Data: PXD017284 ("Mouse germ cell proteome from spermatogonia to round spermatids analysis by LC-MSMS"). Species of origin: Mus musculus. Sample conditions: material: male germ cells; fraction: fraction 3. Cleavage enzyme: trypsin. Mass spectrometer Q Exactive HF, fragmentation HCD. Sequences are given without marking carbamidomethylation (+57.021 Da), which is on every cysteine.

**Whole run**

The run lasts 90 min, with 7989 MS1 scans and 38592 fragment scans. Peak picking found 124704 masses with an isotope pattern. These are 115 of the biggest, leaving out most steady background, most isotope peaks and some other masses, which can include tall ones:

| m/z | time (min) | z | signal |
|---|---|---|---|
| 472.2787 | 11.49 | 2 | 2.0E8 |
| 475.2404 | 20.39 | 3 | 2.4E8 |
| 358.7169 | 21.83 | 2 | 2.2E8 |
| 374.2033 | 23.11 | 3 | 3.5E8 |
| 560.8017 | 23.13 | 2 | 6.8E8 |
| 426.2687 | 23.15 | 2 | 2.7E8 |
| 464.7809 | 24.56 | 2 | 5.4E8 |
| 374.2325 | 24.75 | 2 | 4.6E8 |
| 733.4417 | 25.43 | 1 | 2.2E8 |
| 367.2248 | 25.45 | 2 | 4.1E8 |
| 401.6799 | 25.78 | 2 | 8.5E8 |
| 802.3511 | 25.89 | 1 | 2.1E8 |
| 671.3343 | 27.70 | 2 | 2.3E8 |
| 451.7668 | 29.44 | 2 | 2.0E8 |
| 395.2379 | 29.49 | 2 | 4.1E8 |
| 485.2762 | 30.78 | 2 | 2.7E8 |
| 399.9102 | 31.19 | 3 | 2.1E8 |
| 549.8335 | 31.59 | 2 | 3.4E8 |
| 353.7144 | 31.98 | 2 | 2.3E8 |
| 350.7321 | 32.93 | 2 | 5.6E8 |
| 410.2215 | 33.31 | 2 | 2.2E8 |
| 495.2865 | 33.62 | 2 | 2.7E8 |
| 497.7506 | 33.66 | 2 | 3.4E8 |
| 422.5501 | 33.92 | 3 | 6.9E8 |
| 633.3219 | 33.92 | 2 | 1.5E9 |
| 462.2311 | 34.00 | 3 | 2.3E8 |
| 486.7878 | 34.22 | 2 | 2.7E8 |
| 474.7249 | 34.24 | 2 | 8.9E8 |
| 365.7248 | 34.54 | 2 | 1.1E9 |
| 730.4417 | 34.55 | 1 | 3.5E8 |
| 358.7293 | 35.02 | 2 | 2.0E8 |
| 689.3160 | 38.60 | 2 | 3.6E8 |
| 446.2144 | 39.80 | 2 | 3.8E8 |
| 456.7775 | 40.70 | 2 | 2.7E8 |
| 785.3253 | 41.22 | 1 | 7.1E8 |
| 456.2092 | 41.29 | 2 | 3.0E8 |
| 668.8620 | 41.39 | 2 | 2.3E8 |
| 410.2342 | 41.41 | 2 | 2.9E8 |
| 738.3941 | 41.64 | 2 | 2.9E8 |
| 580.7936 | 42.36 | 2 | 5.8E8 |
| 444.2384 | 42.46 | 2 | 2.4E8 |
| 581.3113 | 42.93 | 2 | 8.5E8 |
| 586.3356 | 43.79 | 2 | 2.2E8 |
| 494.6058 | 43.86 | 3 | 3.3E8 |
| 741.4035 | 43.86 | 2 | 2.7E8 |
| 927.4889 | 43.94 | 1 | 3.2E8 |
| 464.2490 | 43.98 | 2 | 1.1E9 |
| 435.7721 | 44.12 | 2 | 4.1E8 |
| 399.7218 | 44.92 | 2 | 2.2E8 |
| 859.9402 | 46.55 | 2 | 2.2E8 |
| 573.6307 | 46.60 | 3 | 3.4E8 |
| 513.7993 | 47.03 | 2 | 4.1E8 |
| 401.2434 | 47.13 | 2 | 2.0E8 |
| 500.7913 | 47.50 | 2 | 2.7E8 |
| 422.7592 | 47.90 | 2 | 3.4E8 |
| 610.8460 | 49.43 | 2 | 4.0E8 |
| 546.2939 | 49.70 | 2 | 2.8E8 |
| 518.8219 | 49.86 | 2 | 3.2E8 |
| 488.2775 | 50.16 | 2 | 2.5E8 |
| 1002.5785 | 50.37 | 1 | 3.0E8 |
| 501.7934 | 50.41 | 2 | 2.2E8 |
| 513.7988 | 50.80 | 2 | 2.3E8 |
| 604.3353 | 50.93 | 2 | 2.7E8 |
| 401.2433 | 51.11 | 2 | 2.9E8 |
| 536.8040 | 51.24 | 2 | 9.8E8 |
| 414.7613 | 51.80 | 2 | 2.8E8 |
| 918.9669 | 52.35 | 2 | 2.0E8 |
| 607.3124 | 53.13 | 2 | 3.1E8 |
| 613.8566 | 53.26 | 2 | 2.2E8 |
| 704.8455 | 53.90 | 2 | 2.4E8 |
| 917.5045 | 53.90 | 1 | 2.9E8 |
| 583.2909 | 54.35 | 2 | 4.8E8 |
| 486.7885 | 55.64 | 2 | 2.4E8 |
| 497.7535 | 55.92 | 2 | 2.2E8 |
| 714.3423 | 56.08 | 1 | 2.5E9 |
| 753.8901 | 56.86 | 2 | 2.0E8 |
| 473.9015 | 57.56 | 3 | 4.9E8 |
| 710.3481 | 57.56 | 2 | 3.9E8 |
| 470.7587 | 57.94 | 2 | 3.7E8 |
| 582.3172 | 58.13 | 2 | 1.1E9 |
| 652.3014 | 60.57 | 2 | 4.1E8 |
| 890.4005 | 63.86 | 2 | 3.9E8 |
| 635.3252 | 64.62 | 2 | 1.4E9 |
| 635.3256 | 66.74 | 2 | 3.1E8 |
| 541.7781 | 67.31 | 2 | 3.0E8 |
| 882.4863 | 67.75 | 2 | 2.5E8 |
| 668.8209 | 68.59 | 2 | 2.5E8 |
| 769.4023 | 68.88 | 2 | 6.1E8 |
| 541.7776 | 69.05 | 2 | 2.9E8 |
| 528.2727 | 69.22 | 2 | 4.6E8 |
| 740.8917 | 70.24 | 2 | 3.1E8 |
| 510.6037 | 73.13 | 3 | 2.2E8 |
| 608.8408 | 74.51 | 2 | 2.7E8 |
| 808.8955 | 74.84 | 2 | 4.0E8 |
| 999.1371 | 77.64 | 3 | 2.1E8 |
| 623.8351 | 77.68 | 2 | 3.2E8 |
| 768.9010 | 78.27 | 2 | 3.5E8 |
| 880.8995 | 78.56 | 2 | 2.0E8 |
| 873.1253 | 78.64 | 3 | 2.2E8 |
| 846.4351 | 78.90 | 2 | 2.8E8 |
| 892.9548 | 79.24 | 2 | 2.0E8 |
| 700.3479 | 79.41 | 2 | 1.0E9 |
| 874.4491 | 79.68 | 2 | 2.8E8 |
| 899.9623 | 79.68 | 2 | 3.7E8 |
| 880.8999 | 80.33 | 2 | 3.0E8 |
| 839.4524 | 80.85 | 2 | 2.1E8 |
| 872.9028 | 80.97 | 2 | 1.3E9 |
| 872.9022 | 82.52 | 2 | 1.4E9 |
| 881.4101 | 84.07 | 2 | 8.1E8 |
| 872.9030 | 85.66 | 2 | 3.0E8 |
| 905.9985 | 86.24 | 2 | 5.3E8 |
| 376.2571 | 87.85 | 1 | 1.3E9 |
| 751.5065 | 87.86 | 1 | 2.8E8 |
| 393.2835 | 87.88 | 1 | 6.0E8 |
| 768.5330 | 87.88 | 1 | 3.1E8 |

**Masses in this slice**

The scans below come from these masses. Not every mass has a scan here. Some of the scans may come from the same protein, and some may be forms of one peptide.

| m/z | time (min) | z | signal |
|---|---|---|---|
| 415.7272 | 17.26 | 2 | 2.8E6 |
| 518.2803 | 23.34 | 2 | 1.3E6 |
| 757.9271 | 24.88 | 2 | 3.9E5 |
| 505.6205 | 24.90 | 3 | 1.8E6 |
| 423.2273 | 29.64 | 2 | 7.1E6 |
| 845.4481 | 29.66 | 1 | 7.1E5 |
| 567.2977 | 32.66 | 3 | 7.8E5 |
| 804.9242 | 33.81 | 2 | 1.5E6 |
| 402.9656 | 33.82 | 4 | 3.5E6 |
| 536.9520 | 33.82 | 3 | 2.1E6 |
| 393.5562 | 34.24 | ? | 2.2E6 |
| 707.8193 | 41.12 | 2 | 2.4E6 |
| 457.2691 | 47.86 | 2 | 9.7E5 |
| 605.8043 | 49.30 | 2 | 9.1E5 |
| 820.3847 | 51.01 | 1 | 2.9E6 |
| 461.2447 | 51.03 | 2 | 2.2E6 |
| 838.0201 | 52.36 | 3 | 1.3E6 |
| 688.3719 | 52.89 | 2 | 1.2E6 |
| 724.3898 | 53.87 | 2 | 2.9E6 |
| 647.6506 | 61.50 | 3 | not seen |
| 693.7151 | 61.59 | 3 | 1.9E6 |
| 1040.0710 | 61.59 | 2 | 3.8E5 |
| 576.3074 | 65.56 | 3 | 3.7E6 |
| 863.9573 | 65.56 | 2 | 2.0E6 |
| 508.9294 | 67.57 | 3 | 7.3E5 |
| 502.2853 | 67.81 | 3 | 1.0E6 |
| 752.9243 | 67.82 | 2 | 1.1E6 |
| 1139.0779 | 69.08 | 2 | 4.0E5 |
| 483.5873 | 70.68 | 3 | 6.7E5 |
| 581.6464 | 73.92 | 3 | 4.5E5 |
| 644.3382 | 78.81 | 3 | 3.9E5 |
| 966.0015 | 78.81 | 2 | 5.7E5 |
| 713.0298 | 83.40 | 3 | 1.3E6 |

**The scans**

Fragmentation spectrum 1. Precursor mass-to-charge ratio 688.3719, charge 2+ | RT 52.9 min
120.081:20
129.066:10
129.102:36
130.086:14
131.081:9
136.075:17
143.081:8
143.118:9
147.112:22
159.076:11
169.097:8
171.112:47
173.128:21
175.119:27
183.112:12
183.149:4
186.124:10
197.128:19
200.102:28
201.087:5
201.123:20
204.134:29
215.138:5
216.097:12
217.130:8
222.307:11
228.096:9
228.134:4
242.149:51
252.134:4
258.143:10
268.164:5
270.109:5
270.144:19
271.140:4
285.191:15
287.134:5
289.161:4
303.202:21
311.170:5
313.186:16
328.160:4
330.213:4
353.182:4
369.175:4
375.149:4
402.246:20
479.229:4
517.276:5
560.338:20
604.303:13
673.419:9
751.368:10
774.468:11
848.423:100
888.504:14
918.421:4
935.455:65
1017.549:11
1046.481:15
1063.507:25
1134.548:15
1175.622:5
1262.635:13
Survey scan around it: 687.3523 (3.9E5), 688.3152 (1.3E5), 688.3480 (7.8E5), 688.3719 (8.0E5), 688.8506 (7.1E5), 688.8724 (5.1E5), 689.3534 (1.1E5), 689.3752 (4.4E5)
Best match: ISSAENTISAVVGK, 0.99
Marked peaks: 147.112 y1, 204.134 y2, 303.202 y3, 560.338 y6, 673.419 y7, 774.468 y8, 888.504 y9, 1017.549 y10, 1175.622 y12, 201.123 b2, 129.102 y1-H2O, 130.086 y1-NH3, 186.124 y2-H2O, 285.191 y3-H2O, 183.112 b2-H2O, 270.144 b3-H2O, 173.128 a2, 258.143 int(SAV), 375.149 int(SSAE)
Likely co-fragmented peptide: LGAAQSPFSDLNR, 2+, precursor 688.35. Ions: 171.112 b2, 175.119 y1, 242.149 b3, 289.161 y2, 313.186 b4, 402.246 y3, 604.303 y5, 751.368 y6, 848.423 y7, 935.455 y8, 1063.507 y9, 1134.548 y10

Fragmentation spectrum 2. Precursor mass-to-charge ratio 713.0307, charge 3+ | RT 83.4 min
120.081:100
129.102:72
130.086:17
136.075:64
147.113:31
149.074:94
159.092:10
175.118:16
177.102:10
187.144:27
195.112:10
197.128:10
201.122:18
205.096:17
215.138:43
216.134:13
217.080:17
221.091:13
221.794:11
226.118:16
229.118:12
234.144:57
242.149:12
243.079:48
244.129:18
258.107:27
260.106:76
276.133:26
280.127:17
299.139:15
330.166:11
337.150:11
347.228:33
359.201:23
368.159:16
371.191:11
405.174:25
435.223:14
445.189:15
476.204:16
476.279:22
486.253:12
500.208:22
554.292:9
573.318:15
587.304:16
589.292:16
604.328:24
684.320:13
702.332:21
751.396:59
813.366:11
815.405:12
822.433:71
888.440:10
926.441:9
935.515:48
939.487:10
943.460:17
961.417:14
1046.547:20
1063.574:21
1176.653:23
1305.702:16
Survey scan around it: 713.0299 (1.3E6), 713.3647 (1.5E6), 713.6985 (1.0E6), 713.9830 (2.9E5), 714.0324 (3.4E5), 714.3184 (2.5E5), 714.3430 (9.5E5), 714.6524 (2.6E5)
Best match: MQTDLDKELQLAFQEISK, 0.99
Marked peaks: 147.113 y1, 234.144 y2, 347.228 y3, 604.328 y5, 751.396 y6, 822.433 y7, 935.515 y8, 1063.574 y9, 1176.653 y10, 1305.702 y11, 939.487 y16^2+, 260.106 b2, 961.417 b8, 129.102 y1-H2O, 130.086 y1-NH3, 216.134 y2-H2O, 587.304 y5-NH3, 1046.547 y9-NH3, 243.079 b2-NH3, 943.460 b16-H2O^2+, 201.122 int(IS), 217.080 int(TD), 229.118 int(DL), 242.149 int(LQ), 244.129 int(DK), 258.107 int(QE), 276.133 int(FQ), 330.166 int(TDL), 371.191 int(ELQ), 405.174 int(FQE), 445.189 int(TDLD), 486.253 int(LDKE), 120.081 imm F

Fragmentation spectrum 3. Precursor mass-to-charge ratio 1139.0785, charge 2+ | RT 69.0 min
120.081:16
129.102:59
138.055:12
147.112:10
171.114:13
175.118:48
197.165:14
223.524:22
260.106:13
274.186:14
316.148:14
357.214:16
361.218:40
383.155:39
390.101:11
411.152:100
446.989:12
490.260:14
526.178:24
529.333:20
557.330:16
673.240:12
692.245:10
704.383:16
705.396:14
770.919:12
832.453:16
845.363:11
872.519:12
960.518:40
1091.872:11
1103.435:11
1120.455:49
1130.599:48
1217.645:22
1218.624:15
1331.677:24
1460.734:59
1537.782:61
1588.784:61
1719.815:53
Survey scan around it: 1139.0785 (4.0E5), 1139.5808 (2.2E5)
Best match: KIDSLMQENSGLQQTLESVR isolated at M+1, 0.99
Marked peaks: 175.118 y1, 274.186 y2, 361.218 y3, 490.260 y4, 704.383 y6, 832.453 y7, 960.518 y8, 1130.599 y10, 1217.645 y11, 1331.677 y12, 1460.734 y13, 1588.784 y14, 1719.815 y15, 357.214 b3, 557.330 b5, 529.333 a5, 171.114 int(GL), 260.106 int(MQ), 316.148 int(IDS)

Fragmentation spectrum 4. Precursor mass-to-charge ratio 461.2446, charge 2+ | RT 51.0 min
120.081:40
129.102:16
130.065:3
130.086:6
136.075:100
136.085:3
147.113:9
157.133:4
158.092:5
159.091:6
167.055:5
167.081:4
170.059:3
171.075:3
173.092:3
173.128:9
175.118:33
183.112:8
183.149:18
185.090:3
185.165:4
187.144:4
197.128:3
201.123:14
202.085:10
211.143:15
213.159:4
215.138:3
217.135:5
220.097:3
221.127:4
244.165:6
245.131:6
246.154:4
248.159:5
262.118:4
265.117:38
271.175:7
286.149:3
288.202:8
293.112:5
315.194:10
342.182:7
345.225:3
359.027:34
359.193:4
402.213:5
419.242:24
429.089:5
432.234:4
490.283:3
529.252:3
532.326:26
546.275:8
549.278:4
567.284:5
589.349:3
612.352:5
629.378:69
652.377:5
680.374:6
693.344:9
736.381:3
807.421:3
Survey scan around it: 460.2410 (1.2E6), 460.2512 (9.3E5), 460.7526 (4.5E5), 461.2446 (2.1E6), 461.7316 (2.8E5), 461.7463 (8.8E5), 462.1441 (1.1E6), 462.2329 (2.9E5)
Best match: YEPLMLR, 0.99
Marked peaks: 175.118 y1, 288.202 y2, 419.242 y3, 532.326 y4, 629.378 y5, 315.194 y5^2+, 293.112 b2, 158.092 y1-NH3, 271.175 y2-NH3, 402.213 y3-NH3, 612.352 y5-NH3, 265.117 a2, 183.149 int(PL-CO), 211.143 int(PL), 217.135 int(LM-CO), 245.131 int(LM), 342.182 int(PLM), 136.075 imm Y

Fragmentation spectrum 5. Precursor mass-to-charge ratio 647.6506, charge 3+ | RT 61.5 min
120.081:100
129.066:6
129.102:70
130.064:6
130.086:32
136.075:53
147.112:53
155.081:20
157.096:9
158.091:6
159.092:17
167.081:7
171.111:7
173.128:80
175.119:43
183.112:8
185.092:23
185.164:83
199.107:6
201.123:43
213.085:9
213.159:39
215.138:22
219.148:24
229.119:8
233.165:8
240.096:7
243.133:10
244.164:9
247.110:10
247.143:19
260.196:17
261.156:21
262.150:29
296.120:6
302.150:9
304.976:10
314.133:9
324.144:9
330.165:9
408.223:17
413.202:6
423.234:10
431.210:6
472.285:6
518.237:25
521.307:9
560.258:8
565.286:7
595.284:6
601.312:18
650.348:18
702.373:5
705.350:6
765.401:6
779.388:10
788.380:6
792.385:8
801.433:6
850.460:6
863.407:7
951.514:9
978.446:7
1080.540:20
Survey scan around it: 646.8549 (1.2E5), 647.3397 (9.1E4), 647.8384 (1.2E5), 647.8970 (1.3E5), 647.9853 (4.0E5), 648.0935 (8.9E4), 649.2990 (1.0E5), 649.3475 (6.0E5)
Best match: HWLQLSPTDASNLTDSR, 0.90
Marked peaks: 175.119 y1, 262.150 y2, 705.350 y6, 792.385 y7, 863.407 y8, 978.446 y9, 324.144 b2, 565.286 b4, 765.401 b6, 158.091 y1-NH3, 159.092 imm W

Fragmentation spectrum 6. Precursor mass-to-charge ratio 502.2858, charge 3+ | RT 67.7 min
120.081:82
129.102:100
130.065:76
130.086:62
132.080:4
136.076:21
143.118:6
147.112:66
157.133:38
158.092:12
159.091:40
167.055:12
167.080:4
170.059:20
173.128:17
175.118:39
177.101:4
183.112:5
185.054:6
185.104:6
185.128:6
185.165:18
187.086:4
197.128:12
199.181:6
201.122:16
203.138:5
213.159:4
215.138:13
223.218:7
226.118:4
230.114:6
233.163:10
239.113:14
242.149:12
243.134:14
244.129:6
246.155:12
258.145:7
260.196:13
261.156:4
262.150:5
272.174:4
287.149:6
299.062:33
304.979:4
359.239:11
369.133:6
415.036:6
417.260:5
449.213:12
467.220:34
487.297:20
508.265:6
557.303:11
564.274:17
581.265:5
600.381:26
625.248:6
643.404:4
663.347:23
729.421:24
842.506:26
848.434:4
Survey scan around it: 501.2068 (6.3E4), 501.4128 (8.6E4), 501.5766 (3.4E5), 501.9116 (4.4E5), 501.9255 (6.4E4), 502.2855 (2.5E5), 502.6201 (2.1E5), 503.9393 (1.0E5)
Best match: HTLDPVLELQLAR, 0.99
Marked peaks: 175.118 y1, 246.155 y2, 359.239 y3, 487.297 y4, 600.381 y5, 729.421 y6, 842.506 y7, 239.113 b2, 467.220 b4, 564.274 b5, 663.347 b6, 158.092 y1-NH3, 449.213 b4-H2O

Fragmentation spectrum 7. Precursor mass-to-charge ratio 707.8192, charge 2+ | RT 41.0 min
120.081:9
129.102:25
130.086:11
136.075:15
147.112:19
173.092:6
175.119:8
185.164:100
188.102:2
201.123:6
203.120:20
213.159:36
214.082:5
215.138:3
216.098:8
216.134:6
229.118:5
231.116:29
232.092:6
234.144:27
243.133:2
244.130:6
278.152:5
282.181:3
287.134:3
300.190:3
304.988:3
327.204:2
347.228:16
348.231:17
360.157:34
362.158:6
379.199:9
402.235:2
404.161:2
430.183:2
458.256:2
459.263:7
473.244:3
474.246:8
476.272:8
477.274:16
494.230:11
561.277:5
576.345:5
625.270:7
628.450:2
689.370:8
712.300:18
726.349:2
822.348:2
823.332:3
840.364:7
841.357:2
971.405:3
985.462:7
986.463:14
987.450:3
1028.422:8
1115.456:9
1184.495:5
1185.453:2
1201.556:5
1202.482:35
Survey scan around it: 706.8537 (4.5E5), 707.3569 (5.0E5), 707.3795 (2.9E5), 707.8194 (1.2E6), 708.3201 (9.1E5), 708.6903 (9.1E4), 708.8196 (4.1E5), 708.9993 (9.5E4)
Best match: VISSGMQSMDTMK, 0.99
Marked peaks: 147.112 y1, 278.152 y2, 379.199 y3, 494.230 y4, 625.270 y5, 712.300 y6, 840.364 y7, 971.405 y8, 1028.422 y9, 1115.456 y10, 1202.482 y11, 213.159 b2, 300.190 b3, 129.102 y1-H2O, 130.086 y1-NH3, 822.348 y7-H2O, 823.332 y7-NH3, 1184.495 y11-H2O, 1185.453 y11-NH3, 282.181 b3-H2O, 185.164 a2, 188.102 int(QS-CO), 201.123 int(IS), 214.082 int(SSG-H2O), 216.098 int(QS), 232.092 int(SSG), 404.161 int(SGMQ)

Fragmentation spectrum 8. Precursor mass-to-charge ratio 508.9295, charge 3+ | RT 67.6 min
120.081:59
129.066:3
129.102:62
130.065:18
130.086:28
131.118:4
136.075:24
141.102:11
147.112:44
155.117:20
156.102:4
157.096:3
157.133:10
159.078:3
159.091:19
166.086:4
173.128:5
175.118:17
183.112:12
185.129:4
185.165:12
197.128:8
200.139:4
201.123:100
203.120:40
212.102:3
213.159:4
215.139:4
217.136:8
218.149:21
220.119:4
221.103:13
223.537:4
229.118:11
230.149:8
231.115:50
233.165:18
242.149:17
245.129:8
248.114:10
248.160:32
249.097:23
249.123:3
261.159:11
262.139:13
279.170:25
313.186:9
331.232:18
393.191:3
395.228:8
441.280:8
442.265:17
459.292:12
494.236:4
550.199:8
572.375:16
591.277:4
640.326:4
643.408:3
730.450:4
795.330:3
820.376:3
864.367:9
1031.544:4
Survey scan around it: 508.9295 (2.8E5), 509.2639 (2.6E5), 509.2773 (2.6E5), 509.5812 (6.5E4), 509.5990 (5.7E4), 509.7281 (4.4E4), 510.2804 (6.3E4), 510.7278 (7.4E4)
Best match: DLQHWDSALQLAK, 0.99
Marked peaks: 147.112 y1, 218.149 y2, 331.232 y3, 459.292 y4, 230.149 y4^2+, 572.375 y5, 643.408 y6, 730.450 y7, 1031.544 y9, 229.118 b2, 494.236 b4, 795.330 b6, 129.102 y1-H2O, 130.086 y1-NH3, 200.139 y2-H2O, 441.280 y4-H2O, 442.265 y4-NH3, 640.326 y11-NH3^2+, 864.367 b7-H2O, 201.123 a2, 313.186 int(ALQ), 159.091 imm W

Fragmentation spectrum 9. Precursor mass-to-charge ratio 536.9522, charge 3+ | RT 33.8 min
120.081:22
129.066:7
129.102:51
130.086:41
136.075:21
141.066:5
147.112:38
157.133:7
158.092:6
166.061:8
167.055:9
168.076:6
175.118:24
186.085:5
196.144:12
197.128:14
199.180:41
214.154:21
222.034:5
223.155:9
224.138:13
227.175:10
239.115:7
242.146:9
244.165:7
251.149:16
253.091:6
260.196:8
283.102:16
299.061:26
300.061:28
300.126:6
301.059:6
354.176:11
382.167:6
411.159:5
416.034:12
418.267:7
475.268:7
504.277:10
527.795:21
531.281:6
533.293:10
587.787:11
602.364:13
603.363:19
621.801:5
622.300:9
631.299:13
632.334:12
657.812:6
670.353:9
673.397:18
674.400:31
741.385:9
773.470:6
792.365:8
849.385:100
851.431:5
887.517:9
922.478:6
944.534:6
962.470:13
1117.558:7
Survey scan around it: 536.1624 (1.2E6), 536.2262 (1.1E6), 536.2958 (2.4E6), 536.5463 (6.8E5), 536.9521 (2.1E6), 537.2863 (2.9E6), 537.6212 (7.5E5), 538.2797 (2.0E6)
Best match: QLIHTFQAHDSAIK, 0.99
Marked peaks: 147.112 y1, 260.196 y2, 418.267 y4, 533.293 y5, 670.353 y6, 741.385 y7, 1117.558 y10, 242.146 b2, 129.102 y1-H2O, 130.086 y1-NH3, 224.138 b2-H2O, 475.268 b4-NH3, 851.431 b7-NH3, 922.478 b8-NH3, 587.787 b10-NH3^2+, 631.299 b11-NH3^2+, 214.154 a2, 531.281 parent-NH3^3+, 411.159 int(AHDS), 120.081 imm F

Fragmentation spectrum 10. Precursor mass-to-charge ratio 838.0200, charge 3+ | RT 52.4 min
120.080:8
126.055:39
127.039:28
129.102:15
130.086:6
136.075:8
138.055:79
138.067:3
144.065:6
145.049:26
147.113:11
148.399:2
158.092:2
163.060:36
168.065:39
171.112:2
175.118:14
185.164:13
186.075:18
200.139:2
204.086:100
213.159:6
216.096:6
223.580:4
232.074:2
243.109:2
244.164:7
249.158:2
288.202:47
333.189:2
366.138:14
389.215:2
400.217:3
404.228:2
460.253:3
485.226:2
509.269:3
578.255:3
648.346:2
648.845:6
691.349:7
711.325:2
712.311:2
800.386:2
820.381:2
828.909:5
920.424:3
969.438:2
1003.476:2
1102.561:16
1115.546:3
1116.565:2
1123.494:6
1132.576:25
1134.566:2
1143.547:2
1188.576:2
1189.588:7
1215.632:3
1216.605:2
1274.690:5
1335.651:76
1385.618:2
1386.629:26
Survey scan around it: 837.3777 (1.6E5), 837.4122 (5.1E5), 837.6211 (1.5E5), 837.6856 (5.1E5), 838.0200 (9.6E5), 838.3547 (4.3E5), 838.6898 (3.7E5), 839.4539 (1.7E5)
Best match: VIN(+1378.48)DTWAWK isolated at M+1, 0.90
Marked peaks: 147.113 y1, 333.189 y2, 404.228 y3, 691.349 y5, 920.424 y7, 213.159 b2, 800.386 b7, 129.102 y1-H2O, 130.086 y1-NH3, 969.438 b8-NH3, 185.164 a2, 138.055 HexNAc fragment, 144.065 HexNAc fragment, 168.065 HexNAc-2H2O, 186.075 HexNAc-H2O, 204.086 HexNAc, 366.138 HexHexNAc, 1132.576 Y0, 1335.651 Y1

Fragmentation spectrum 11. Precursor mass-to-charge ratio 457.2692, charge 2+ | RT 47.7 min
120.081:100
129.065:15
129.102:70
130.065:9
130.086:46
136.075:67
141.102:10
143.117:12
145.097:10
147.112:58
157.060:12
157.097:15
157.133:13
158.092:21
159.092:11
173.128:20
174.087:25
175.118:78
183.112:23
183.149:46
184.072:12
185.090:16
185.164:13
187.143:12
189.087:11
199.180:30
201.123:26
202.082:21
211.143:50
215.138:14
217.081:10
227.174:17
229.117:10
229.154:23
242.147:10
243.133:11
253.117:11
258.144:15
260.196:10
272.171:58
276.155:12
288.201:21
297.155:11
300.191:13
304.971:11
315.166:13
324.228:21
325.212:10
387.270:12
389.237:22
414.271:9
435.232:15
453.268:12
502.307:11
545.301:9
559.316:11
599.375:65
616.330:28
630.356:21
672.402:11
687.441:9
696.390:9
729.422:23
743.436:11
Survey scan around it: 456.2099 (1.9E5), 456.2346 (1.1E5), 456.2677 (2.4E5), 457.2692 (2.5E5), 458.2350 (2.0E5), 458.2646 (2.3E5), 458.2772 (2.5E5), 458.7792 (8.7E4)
Best match: NSIPLLEK, 0.95
Marked peaks: 147.112 y1, 276.155 y2, 389.237 y3, 599.375 y5, 300.191 y5^2+, 202.082 b2, 315.166 b3, 129.102 y1-H2O, 130.086 y1-NH3, 258.144 y2-H2O, 184.072 b2-H2O, 297.155 b3-H2O, 174.087 a2, 324.228 int(IPL), 453.268 int(PLLE)

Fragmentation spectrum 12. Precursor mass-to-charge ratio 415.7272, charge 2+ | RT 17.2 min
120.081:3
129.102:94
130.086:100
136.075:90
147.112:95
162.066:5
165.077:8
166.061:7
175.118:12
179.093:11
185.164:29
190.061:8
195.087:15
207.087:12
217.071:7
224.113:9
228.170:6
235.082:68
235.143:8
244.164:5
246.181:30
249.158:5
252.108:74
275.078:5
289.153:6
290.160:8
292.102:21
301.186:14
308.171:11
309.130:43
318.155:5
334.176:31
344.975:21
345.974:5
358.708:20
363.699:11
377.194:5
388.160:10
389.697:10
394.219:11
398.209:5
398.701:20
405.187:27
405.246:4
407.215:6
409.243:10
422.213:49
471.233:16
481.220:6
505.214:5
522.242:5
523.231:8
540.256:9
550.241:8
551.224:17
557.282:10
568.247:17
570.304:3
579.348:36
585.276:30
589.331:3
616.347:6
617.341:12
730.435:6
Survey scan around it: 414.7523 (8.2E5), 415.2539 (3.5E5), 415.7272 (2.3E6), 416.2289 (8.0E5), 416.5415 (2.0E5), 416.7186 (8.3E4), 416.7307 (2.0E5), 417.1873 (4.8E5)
Best match: NHGLYVK, 0.99
Marked peaks: 147.112 y1, 246.181 y2, 409.243 y3, 579.348 y5, 358.708 y6^2+, 252.108 b2, 309.130 b3, 422.213 b4, 585.276 b5, 129.102 y1-H2O, 130.086 y1-NH3, 228.170 y2-H2O, 235.082 b2-NH3, 292.102 b3-NH3, 405.187 b4-NH3, 568.247 b5-NH3, 224.113 a2, 394.219 a4, 557.282 a5, 407.215 parent-NH3^2+, 195.087 int(HG), 308.171 int(HGL), 334.176 int(GLY), 471.233 int(HGLY), 136.075 imm Y

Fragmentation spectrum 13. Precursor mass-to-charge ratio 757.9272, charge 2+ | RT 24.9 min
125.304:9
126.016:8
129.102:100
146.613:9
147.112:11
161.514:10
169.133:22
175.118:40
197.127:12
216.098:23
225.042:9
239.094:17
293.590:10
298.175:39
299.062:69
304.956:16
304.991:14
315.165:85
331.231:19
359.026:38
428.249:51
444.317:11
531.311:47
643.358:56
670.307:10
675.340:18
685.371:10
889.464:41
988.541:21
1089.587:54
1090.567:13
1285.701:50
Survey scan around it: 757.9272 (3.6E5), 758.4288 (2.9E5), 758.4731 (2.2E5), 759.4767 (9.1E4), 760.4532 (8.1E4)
Best match: KTPVTVTLKENER, 0.99
Marked peaks: 175.118 y1, 675.340 y5, 889.464 y7, 988.541 y8, 1089.587 y9, 1285.701 y11, 643.358 y11^2+, 685.371 y12-NH3^2+, 298.175 int(TPV)

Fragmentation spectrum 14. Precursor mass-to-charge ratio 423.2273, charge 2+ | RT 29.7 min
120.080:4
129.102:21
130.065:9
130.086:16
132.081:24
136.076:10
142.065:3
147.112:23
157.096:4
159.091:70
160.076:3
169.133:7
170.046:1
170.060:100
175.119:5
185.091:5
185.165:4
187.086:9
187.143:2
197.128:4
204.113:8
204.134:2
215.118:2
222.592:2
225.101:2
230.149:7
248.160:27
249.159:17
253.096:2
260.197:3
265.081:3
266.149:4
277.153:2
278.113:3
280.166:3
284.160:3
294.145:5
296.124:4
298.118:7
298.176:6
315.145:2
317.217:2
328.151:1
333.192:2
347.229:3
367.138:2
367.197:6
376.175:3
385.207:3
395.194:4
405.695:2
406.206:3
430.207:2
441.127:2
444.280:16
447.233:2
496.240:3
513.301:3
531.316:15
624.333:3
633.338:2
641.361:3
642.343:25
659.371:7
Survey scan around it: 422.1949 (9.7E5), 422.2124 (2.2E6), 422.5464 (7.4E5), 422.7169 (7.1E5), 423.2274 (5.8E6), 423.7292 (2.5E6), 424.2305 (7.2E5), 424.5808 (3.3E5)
Best match: WQSPVTK, 0.99
Marked peaks: 147.112 y1, 248.160 y2, 347.229 y3, 444.280 y4, 531.316 y5, 659.371 y6, 315.145 b2, 129.102 y1-H2O, 130.086 y1-NH3, 230.149 y2-H2O, 513.301 y5-H2O, 641.361 y6-H2O, 642.343 y6-NH3, 298.118 b2-NH3, 157.096 int(SP-CO), 169.133 int(PV-CO), 185.091 int(SP), 197.128 int(PV), 266.149 int(SPV-H2O), 280.166 int(PVT-H2O), 284.160 int(SPV), 298.176 int(PVT), 385.207 int(SPVT), 159.091 imm W

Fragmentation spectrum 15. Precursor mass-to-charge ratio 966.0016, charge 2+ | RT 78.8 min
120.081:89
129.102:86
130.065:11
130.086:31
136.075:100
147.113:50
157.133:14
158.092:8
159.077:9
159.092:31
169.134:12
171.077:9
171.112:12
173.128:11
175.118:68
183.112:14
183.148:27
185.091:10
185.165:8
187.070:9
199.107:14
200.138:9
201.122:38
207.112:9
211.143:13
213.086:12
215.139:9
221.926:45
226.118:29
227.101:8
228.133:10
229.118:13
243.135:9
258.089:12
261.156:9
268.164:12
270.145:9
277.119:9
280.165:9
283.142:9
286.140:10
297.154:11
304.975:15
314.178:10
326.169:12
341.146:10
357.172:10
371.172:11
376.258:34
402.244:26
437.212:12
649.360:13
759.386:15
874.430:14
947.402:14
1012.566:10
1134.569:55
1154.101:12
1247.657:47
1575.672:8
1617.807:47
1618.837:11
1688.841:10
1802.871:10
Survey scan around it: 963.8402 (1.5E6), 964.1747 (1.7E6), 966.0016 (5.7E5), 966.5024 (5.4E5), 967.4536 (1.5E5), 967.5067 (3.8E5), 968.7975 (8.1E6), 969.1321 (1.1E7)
Best match: KNAPCILFIDEIDAVGR, 0.99
Marked peaks: 175.118 y1, 402.244 y4, 759.386 y7, 874.430 y8, 1134.569 y10, 1247.657 y11, 1617.807 y14, 1688.841 y15, 1802.871 y16, 314.178 b3, 158.092 y1-NH3, 226.118 b2-NH3, 297.154 b3-NH3, 228.133 int(AVG), 371.172 int(PCI), 120.081 imm F

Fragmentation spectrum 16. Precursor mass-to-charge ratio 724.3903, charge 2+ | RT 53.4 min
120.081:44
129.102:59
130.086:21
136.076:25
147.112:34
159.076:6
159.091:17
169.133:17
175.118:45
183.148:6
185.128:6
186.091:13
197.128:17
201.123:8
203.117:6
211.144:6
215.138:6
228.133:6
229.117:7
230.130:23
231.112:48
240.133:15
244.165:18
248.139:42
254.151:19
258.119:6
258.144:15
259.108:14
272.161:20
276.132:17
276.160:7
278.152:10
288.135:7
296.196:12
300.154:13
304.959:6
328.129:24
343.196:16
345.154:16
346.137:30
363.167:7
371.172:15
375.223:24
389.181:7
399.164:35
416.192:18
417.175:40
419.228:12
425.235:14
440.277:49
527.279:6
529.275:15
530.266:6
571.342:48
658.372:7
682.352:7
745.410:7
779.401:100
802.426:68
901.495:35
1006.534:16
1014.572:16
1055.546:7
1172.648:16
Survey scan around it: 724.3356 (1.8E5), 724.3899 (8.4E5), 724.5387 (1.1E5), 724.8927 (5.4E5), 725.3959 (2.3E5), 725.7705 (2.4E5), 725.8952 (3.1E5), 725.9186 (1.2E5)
Best match: QFSALVGSSPVVEK, 0.99
Marked peaks: 147.112 y1, 276.160 y2, 375.223 y3, 571.342 y5, 658.372 y6, 745.410 y7, 802.426 y8, 901.495 y9, 1014.572 y10, 276.132 b2, 363.167 b3, 1172.648 b12, 129.102 y1-H2O, 130.086 y1-NH3, 258.144 y2-H2O, 258.119 b2-H2O, 259.108 b2-NH3, 345.154 b3-H2O, 346.137 b3-NH3, 416.192 b4-H2O, 417.175 b4-NH3, 529.275 b5-H2O, 530.266 b5-NH3, 1055.546 b11-H2O, 248.139 a2, 159.076 int(SA), 169.133 int(PV-CO), 185.128 int(AL), 197.128 int(PV), 201.123 int(VE-CO), 229.117 int(VE), 254.151 int(SAL-H2O), 272.161 int(SAL), 296.196 int(PVV), 419.228 int(FSAL), 425.235 int(PVVE), 120.081 imm F

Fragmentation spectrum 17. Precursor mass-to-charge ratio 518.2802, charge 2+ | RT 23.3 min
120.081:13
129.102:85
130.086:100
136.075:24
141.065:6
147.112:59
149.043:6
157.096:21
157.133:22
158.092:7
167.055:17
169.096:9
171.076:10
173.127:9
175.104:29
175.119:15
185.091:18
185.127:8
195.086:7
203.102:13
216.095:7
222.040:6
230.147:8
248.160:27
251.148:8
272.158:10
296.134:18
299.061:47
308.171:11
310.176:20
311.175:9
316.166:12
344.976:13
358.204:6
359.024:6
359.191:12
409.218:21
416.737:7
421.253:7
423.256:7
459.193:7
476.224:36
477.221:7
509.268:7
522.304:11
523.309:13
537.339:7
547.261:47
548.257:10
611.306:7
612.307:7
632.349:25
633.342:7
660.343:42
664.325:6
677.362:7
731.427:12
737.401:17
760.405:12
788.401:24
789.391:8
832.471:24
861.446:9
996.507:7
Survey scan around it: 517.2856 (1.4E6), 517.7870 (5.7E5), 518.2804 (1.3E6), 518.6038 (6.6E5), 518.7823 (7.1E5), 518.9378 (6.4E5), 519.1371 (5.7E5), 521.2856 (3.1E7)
Best match: RFGDAIQTK, 0.99
Marked peaks: 147.112 y1, 248.160 y2, 476.224 b4, 547.261 b5, 660.343 b6, 788.401 b7, 129.102 y1-H2O, 130.086 y1-NH3, 230.147 y2-H2O, 358.204 y3-H2O, 359.191 y3-NH3, 272.158 y5-NH3^2+, 861.446 y8-H2O, 459.193 b4-NH3, 632.349 a6, 760.405 a7, 120.081 imm F

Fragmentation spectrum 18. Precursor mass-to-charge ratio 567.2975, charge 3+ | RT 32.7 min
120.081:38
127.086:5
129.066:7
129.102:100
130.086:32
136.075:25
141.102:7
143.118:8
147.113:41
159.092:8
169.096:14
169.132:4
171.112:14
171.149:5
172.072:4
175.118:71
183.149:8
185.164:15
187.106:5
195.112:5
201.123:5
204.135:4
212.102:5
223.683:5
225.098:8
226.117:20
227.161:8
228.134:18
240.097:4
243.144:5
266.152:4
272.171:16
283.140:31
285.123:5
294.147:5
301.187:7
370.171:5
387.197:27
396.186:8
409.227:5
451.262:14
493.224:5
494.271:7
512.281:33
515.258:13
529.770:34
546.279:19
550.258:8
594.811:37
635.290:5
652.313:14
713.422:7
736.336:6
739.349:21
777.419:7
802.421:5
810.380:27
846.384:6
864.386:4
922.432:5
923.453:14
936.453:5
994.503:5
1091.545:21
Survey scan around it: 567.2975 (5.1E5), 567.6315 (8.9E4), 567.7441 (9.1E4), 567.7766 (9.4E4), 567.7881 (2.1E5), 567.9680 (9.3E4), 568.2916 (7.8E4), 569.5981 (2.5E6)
Best match: (+42.01)-AGNKVPPALASHQPDR, 0.99
Marked peaks: 175.118 y1, 387.197 y3, 515.258 y4, 652.313 y5, 739.349 y6, 370.171 y6^2+, 810.380 y7, 923.453 y8, 994.503 y9, 1091.545 y10, 546.279 y10^2+, 594.811 y11^2+, 285.123 b3, 512.281 b5, 777.419 b8, 635.290 y5-NH3, 396.186 b4-NH3, 494.271 b5-H2O

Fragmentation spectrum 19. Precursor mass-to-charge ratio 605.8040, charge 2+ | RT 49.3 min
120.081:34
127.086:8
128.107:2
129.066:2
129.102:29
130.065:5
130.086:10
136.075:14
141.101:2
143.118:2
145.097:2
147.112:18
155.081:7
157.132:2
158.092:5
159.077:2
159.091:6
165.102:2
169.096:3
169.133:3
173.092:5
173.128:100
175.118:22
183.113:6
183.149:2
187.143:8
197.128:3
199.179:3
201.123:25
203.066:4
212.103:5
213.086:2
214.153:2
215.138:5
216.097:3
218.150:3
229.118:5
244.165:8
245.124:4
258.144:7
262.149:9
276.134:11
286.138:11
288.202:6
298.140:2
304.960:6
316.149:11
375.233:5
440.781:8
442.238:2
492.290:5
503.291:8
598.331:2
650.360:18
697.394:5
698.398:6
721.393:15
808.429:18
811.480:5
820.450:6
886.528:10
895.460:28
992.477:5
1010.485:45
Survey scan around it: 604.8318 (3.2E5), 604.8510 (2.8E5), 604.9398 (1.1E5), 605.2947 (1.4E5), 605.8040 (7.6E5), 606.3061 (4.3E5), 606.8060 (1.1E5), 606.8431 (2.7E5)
Best match: SLDSSAFQISR, 0.99
Marked peaks: 175.118 y1, 262.149 y2, 375.233 y3, 503.291 y4, 650.360 y5, 721.393 y6, 808.429 y7, 895.460 y8, 1010.485 y9, 201.123 b2, 316.149 b3, 158.092 y1-NH3, 245.124 y2-NH3, 992.477 y9-H2O, 183.113 b2-H2O, 298.140 b3-H2O, 173.128 a2, 159.077 int(SA), 203.066 int(DS), 229.118 int(LD), 276.134 int(FQ), 120.081 imm F

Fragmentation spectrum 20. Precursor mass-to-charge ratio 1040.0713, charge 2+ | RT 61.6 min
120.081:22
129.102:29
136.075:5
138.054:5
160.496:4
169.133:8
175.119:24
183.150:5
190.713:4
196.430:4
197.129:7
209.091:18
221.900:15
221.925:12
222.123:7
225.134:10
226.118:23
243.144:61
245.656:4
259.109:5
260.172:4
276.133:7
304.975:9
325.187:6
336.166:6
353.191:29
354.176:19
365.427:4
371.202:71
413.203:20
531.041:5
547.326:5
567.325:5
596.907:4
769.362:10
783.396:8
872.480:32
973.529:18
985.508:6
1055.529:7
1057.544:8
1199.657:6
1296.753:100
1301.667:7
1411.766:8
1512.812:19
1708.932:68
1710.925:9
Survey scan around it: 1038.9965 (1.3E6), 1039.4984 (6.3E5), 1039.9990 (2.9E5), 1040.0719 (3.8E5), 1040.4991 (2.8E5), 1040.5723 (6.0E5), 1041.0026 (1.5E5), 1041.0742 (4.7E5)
Best match: NKQPVTDPLLTPVETASIR, 0.99
Marked peaks: 175.119 y1, 547.326 y5, 872.480 y8, 973.529 y9, 1296.753 y12, 1411.766 y13, 1512.812 y14, 1708.932 y16, 243.144 b2, 371.202 b3, 567.325 b5, 783.396 b7, 225.134 b2-H2O, 226.118 b2-NH3, 353.191 b3-H2O, 354.176 b3-NH3, 169.133 int(PV-CO), 197.129 int(PV), 325.187 int(QPV), 413.203 int(PVTD)

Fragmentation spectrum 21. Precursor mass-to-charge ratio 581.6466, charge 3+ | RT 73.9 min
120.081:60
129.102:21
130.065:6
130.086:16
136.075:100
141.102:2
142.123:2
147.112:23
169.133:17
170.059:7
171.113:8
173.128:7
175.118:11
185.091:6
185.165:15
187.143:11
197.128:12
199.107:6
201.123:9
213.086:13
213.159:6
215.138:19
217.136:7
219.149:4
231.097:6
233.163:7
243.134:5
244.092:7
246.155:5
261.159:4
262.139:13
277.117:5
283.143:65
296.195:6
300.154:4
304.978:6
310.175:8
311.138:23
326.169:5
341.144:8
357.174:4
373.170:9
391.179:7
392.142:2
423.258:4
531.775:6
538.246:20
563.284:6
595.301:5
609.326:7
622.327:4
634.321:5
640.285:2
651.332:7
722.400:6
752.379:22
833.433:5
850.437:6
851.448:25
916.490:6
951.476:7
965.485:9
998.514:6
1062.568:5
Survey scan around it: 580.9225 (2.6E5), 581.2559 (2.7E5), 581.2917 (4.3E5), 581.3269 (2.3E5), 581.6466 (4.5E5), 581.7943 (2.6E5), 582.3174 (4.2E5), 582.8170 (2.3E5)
Best match: LTELFSVHQIDELAK, 0.60 or anything else, 0.40
Marked peaks: 147.112 y1, 215.138 b2, 129.102 y1-H2O, 130.086 y1-NH3, 201.123 y2-NH3, 197.128 b2-H2O, 326.169 b3-H2O, 187.143 a2, 357.174 int(QID), 120.081 imm F
Likely co-fragmented peptide: YFVTLFEDK, 2+, precursor 581.29. Ions: 262.139 y2, 311.138 b2, 651.332 y5, 752.379 y6, 851.448 y7, 998.514 y8

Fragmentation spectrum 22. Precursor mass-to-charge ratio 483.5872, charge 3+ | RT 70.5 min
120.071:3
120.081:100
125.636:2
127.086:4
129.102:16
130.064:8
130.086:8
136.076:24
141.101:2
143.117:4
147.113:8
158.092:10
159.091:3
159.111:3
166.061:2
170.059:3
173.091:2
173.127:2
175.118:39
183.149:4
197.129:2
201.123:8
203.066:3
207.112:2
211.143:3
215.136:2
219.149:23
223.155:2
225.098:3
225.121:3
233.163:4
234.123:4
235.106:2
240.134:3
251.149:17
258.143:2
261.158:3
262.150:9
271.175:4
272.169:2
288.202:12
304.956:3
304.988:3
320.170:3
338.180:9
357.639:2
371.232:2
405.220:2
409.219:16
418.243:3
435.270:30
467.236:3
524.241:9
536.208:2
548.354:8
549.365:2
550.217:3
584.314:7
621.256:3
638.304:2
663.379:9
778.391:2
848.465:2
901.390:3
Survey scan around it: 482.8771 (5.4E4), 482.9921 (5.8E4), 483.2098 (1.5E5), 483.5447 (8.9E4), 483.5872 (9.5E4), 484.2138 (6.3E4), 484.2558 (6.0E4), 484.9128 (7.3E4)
Best match: LHSFVSDDIFLR, 0.99
Marked peaks: 175.118 y1, 288.202 y2, 435.270 y3, 548.354 y4, 663.379 y5, 251.149 b2, 338.180 b3, 584.314 b5, 901.390 b8, 158.092 y1-NH3, 271.175 y2-NH3, 418.243 y3-NH3, 320.170 b3-H2O, 467.236 b4-H2O, 234.123 b4-H2O^2+, 223.155 a2, 203.066 int(SD), 207.112 int(SF-CO), 225.098 int(HS), 233.163 int(IF-CO), 235.106 int(SF), 261.158 int(IF), 120.081 imm F

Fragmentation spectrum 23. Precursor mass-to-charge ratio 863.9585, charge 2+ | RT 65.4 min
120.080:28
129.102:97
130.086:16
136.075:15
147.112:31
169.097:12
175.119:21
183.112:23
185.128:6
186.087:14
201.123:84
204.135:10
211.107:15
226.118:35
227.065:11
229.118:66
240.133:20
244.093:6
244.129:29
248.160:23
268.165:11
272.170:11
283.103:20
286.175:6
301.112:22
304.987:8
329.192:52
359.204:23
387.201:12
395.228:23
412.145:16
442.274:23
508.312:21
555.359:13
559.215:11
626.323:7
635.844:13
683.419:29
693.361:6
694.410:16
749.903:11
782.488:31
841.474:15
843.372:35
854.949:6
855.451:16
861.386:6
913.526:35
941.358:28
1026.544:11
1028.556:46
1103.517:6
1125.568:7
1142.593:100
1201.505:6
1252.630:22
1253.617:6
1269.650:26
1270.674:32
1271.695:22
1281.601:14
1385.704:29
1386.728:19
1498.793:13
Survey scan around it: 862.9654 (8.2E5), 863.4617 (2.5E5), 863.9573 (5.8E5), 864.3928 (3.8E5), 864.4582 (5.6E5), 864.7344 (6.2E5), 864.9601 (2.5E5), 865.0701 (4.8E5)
Best match: EVLDKNDMVQLLGPR, 0.99
Marked peaks: 175.119 y1, 272.170 y2, 329.192 y3, 442.274 y4, 555.359 y5, 683.419 y6, 782.488 y7, 913.526 y8, 1028.556 y9, 1142.593 y10, 1270.674 y11, 635.844 y11^2+, 1385.704 y12, 693.361 y12^2+, 1498.793 y13, 749.903 y13^2+, 229.118 b2, 1125.568 y10-NH3, 211.107 b2-H2O, 201.123 a2, 854.949 parent-H2O^2+, 855.451 parent-NH3^2+, 244.129 int(DK), 268.165 int(LGP)

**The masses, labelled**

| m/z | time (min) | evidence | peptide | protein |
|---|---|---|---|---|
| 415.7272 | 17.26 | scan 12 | NHGLYVK | Ganab |
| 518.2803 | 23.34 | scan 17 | RFGDAIQTK | Golgb1 |
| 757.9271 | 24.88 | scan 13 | KTPVTVTLKENER | Hyou1 |
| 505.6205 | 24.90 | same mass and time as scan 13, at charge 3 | KTPVTVTLKENER | Hyou1 |
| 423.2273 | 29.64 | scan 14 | WQSPVTK | Srrm1 |
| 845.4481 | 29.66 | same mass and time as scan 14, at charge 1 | WQSPVTK | Srrm1 |
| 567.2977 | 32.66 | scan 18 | (+42.01)-AGNKVPPALASHQPDR | Pus1 |
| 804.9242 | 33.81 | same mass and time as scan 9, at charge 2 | QLIHTFQAHDSAIK | Dmxl2 |
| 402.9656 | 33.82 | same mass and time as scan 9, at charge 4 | QLIHTFQAHDSAIK | Dmxl2 |
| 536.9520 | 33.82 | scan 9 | QLIHTFQAHDSAIK | Dmxl2 |
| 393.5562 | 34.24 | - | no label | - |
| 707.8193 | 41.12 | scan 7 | VISSGMQSMDTMK | Nans |
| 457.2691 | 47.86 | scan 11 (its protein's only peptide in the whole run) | NSIPLLEK | Ttc7a (rests on one peptide) |
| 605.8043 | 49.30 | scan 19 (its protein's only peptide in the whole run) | SLDSSAFQISR | Morc4 (rests on one peptide) |
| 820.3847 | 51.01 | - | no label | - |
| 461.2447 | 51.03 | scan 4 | YEPLMLR | Vps13d |
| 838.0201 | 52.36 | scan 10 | VIN(+1378.48)DTWAWK isolated at M+1 | Hyou1 |
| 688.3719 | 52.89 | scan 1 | ISSAENTISAVVGK | Wdr19 |
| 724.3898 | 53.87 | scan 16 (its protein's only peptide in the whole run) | QFSALVGSSPVVEK | Taf1b (rests on one peptide) |
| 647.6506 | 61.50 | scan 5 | HWLQLSPTDASNLTDSR | Ralgapa2 |
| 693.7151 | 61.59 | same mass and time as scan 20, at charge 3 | NKQPVTDPLLTPVETASIR | Utp14b |
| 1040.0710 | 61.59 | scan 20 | NKQPVTDPLLTPVETASIR | Utp14b |
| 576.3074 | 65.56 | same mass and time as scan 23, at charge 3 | EVLDKNDMVQLLGPR | Afg3l2 |
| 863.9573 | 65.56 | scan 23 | EVLDKNDMVQLLGPR | Afg3l2 |
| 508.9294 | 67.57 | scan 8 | DLQHWDSALQLAK | Wdr19 |
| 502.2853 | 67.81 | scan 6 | HTLDPVLELQLAR | Vps13d |
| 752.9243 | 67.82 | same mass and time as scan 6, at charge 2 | HTLDPVLELQLAR | Vps13d |
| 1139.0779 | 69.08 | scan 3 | KIDSLMQENSGLQQTLESVR isolated at M+1 | Cenpe |
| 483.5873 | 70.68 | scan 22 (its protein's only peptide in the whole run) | LHSFVSDDIFLR | Pygl (rests on one peptide) |
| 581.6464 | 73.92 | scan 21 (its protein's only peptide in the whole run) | LTELFSVHQIDELAK (uncertain) | Kdf1 (or a close relative), if the peptide is right (rests on one peptide) |
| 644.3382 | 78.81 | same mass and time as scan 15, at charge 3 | KNAPCILFIDEIDAVGR | Afg3l2 |
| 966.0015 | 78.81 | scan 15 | KNAPCILFIDEIDAVGR | Afg3l2 |
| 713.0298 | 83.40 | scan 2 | MQTDLDKELQLAFQEISK | Cenpe |

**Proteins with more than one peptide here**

- Scans 1 and 8: 2 peptides of WD repeat-containing protein 19 (Wdr19, Q3UGF1). These scans cover residues 195-208 and 755-767 of its 1341 residues.
- Scans 2 and 3: 2 peptides of Centromere-associated protein E (Cenpe, Q6RT24). These scans cover residues 685-702 and 1039-1058 of its 2474 residues.
- Scans 4 and 6: 2 peptides of Vacuolar protein sorting 13D (Vps13d, B1ART2). These scans cover residues 2632-2644 and 3696-3702 of its 4390 residues.
- Scans 10 and 13: 2 peptides of Hypoxia up-regulated protein 1 (Hyou1, Q9JKR6). These scans cover residues 67-79 and 860-868 of its 999 residues.
- Scans 15 and 23: 2 peptides of Mitochondrial inner membrane m-AAA protease component AFG3L2 (Afg3l2, Q8JZQ2). These scans cover residues 397-413 and 733-747 of its 802 residues.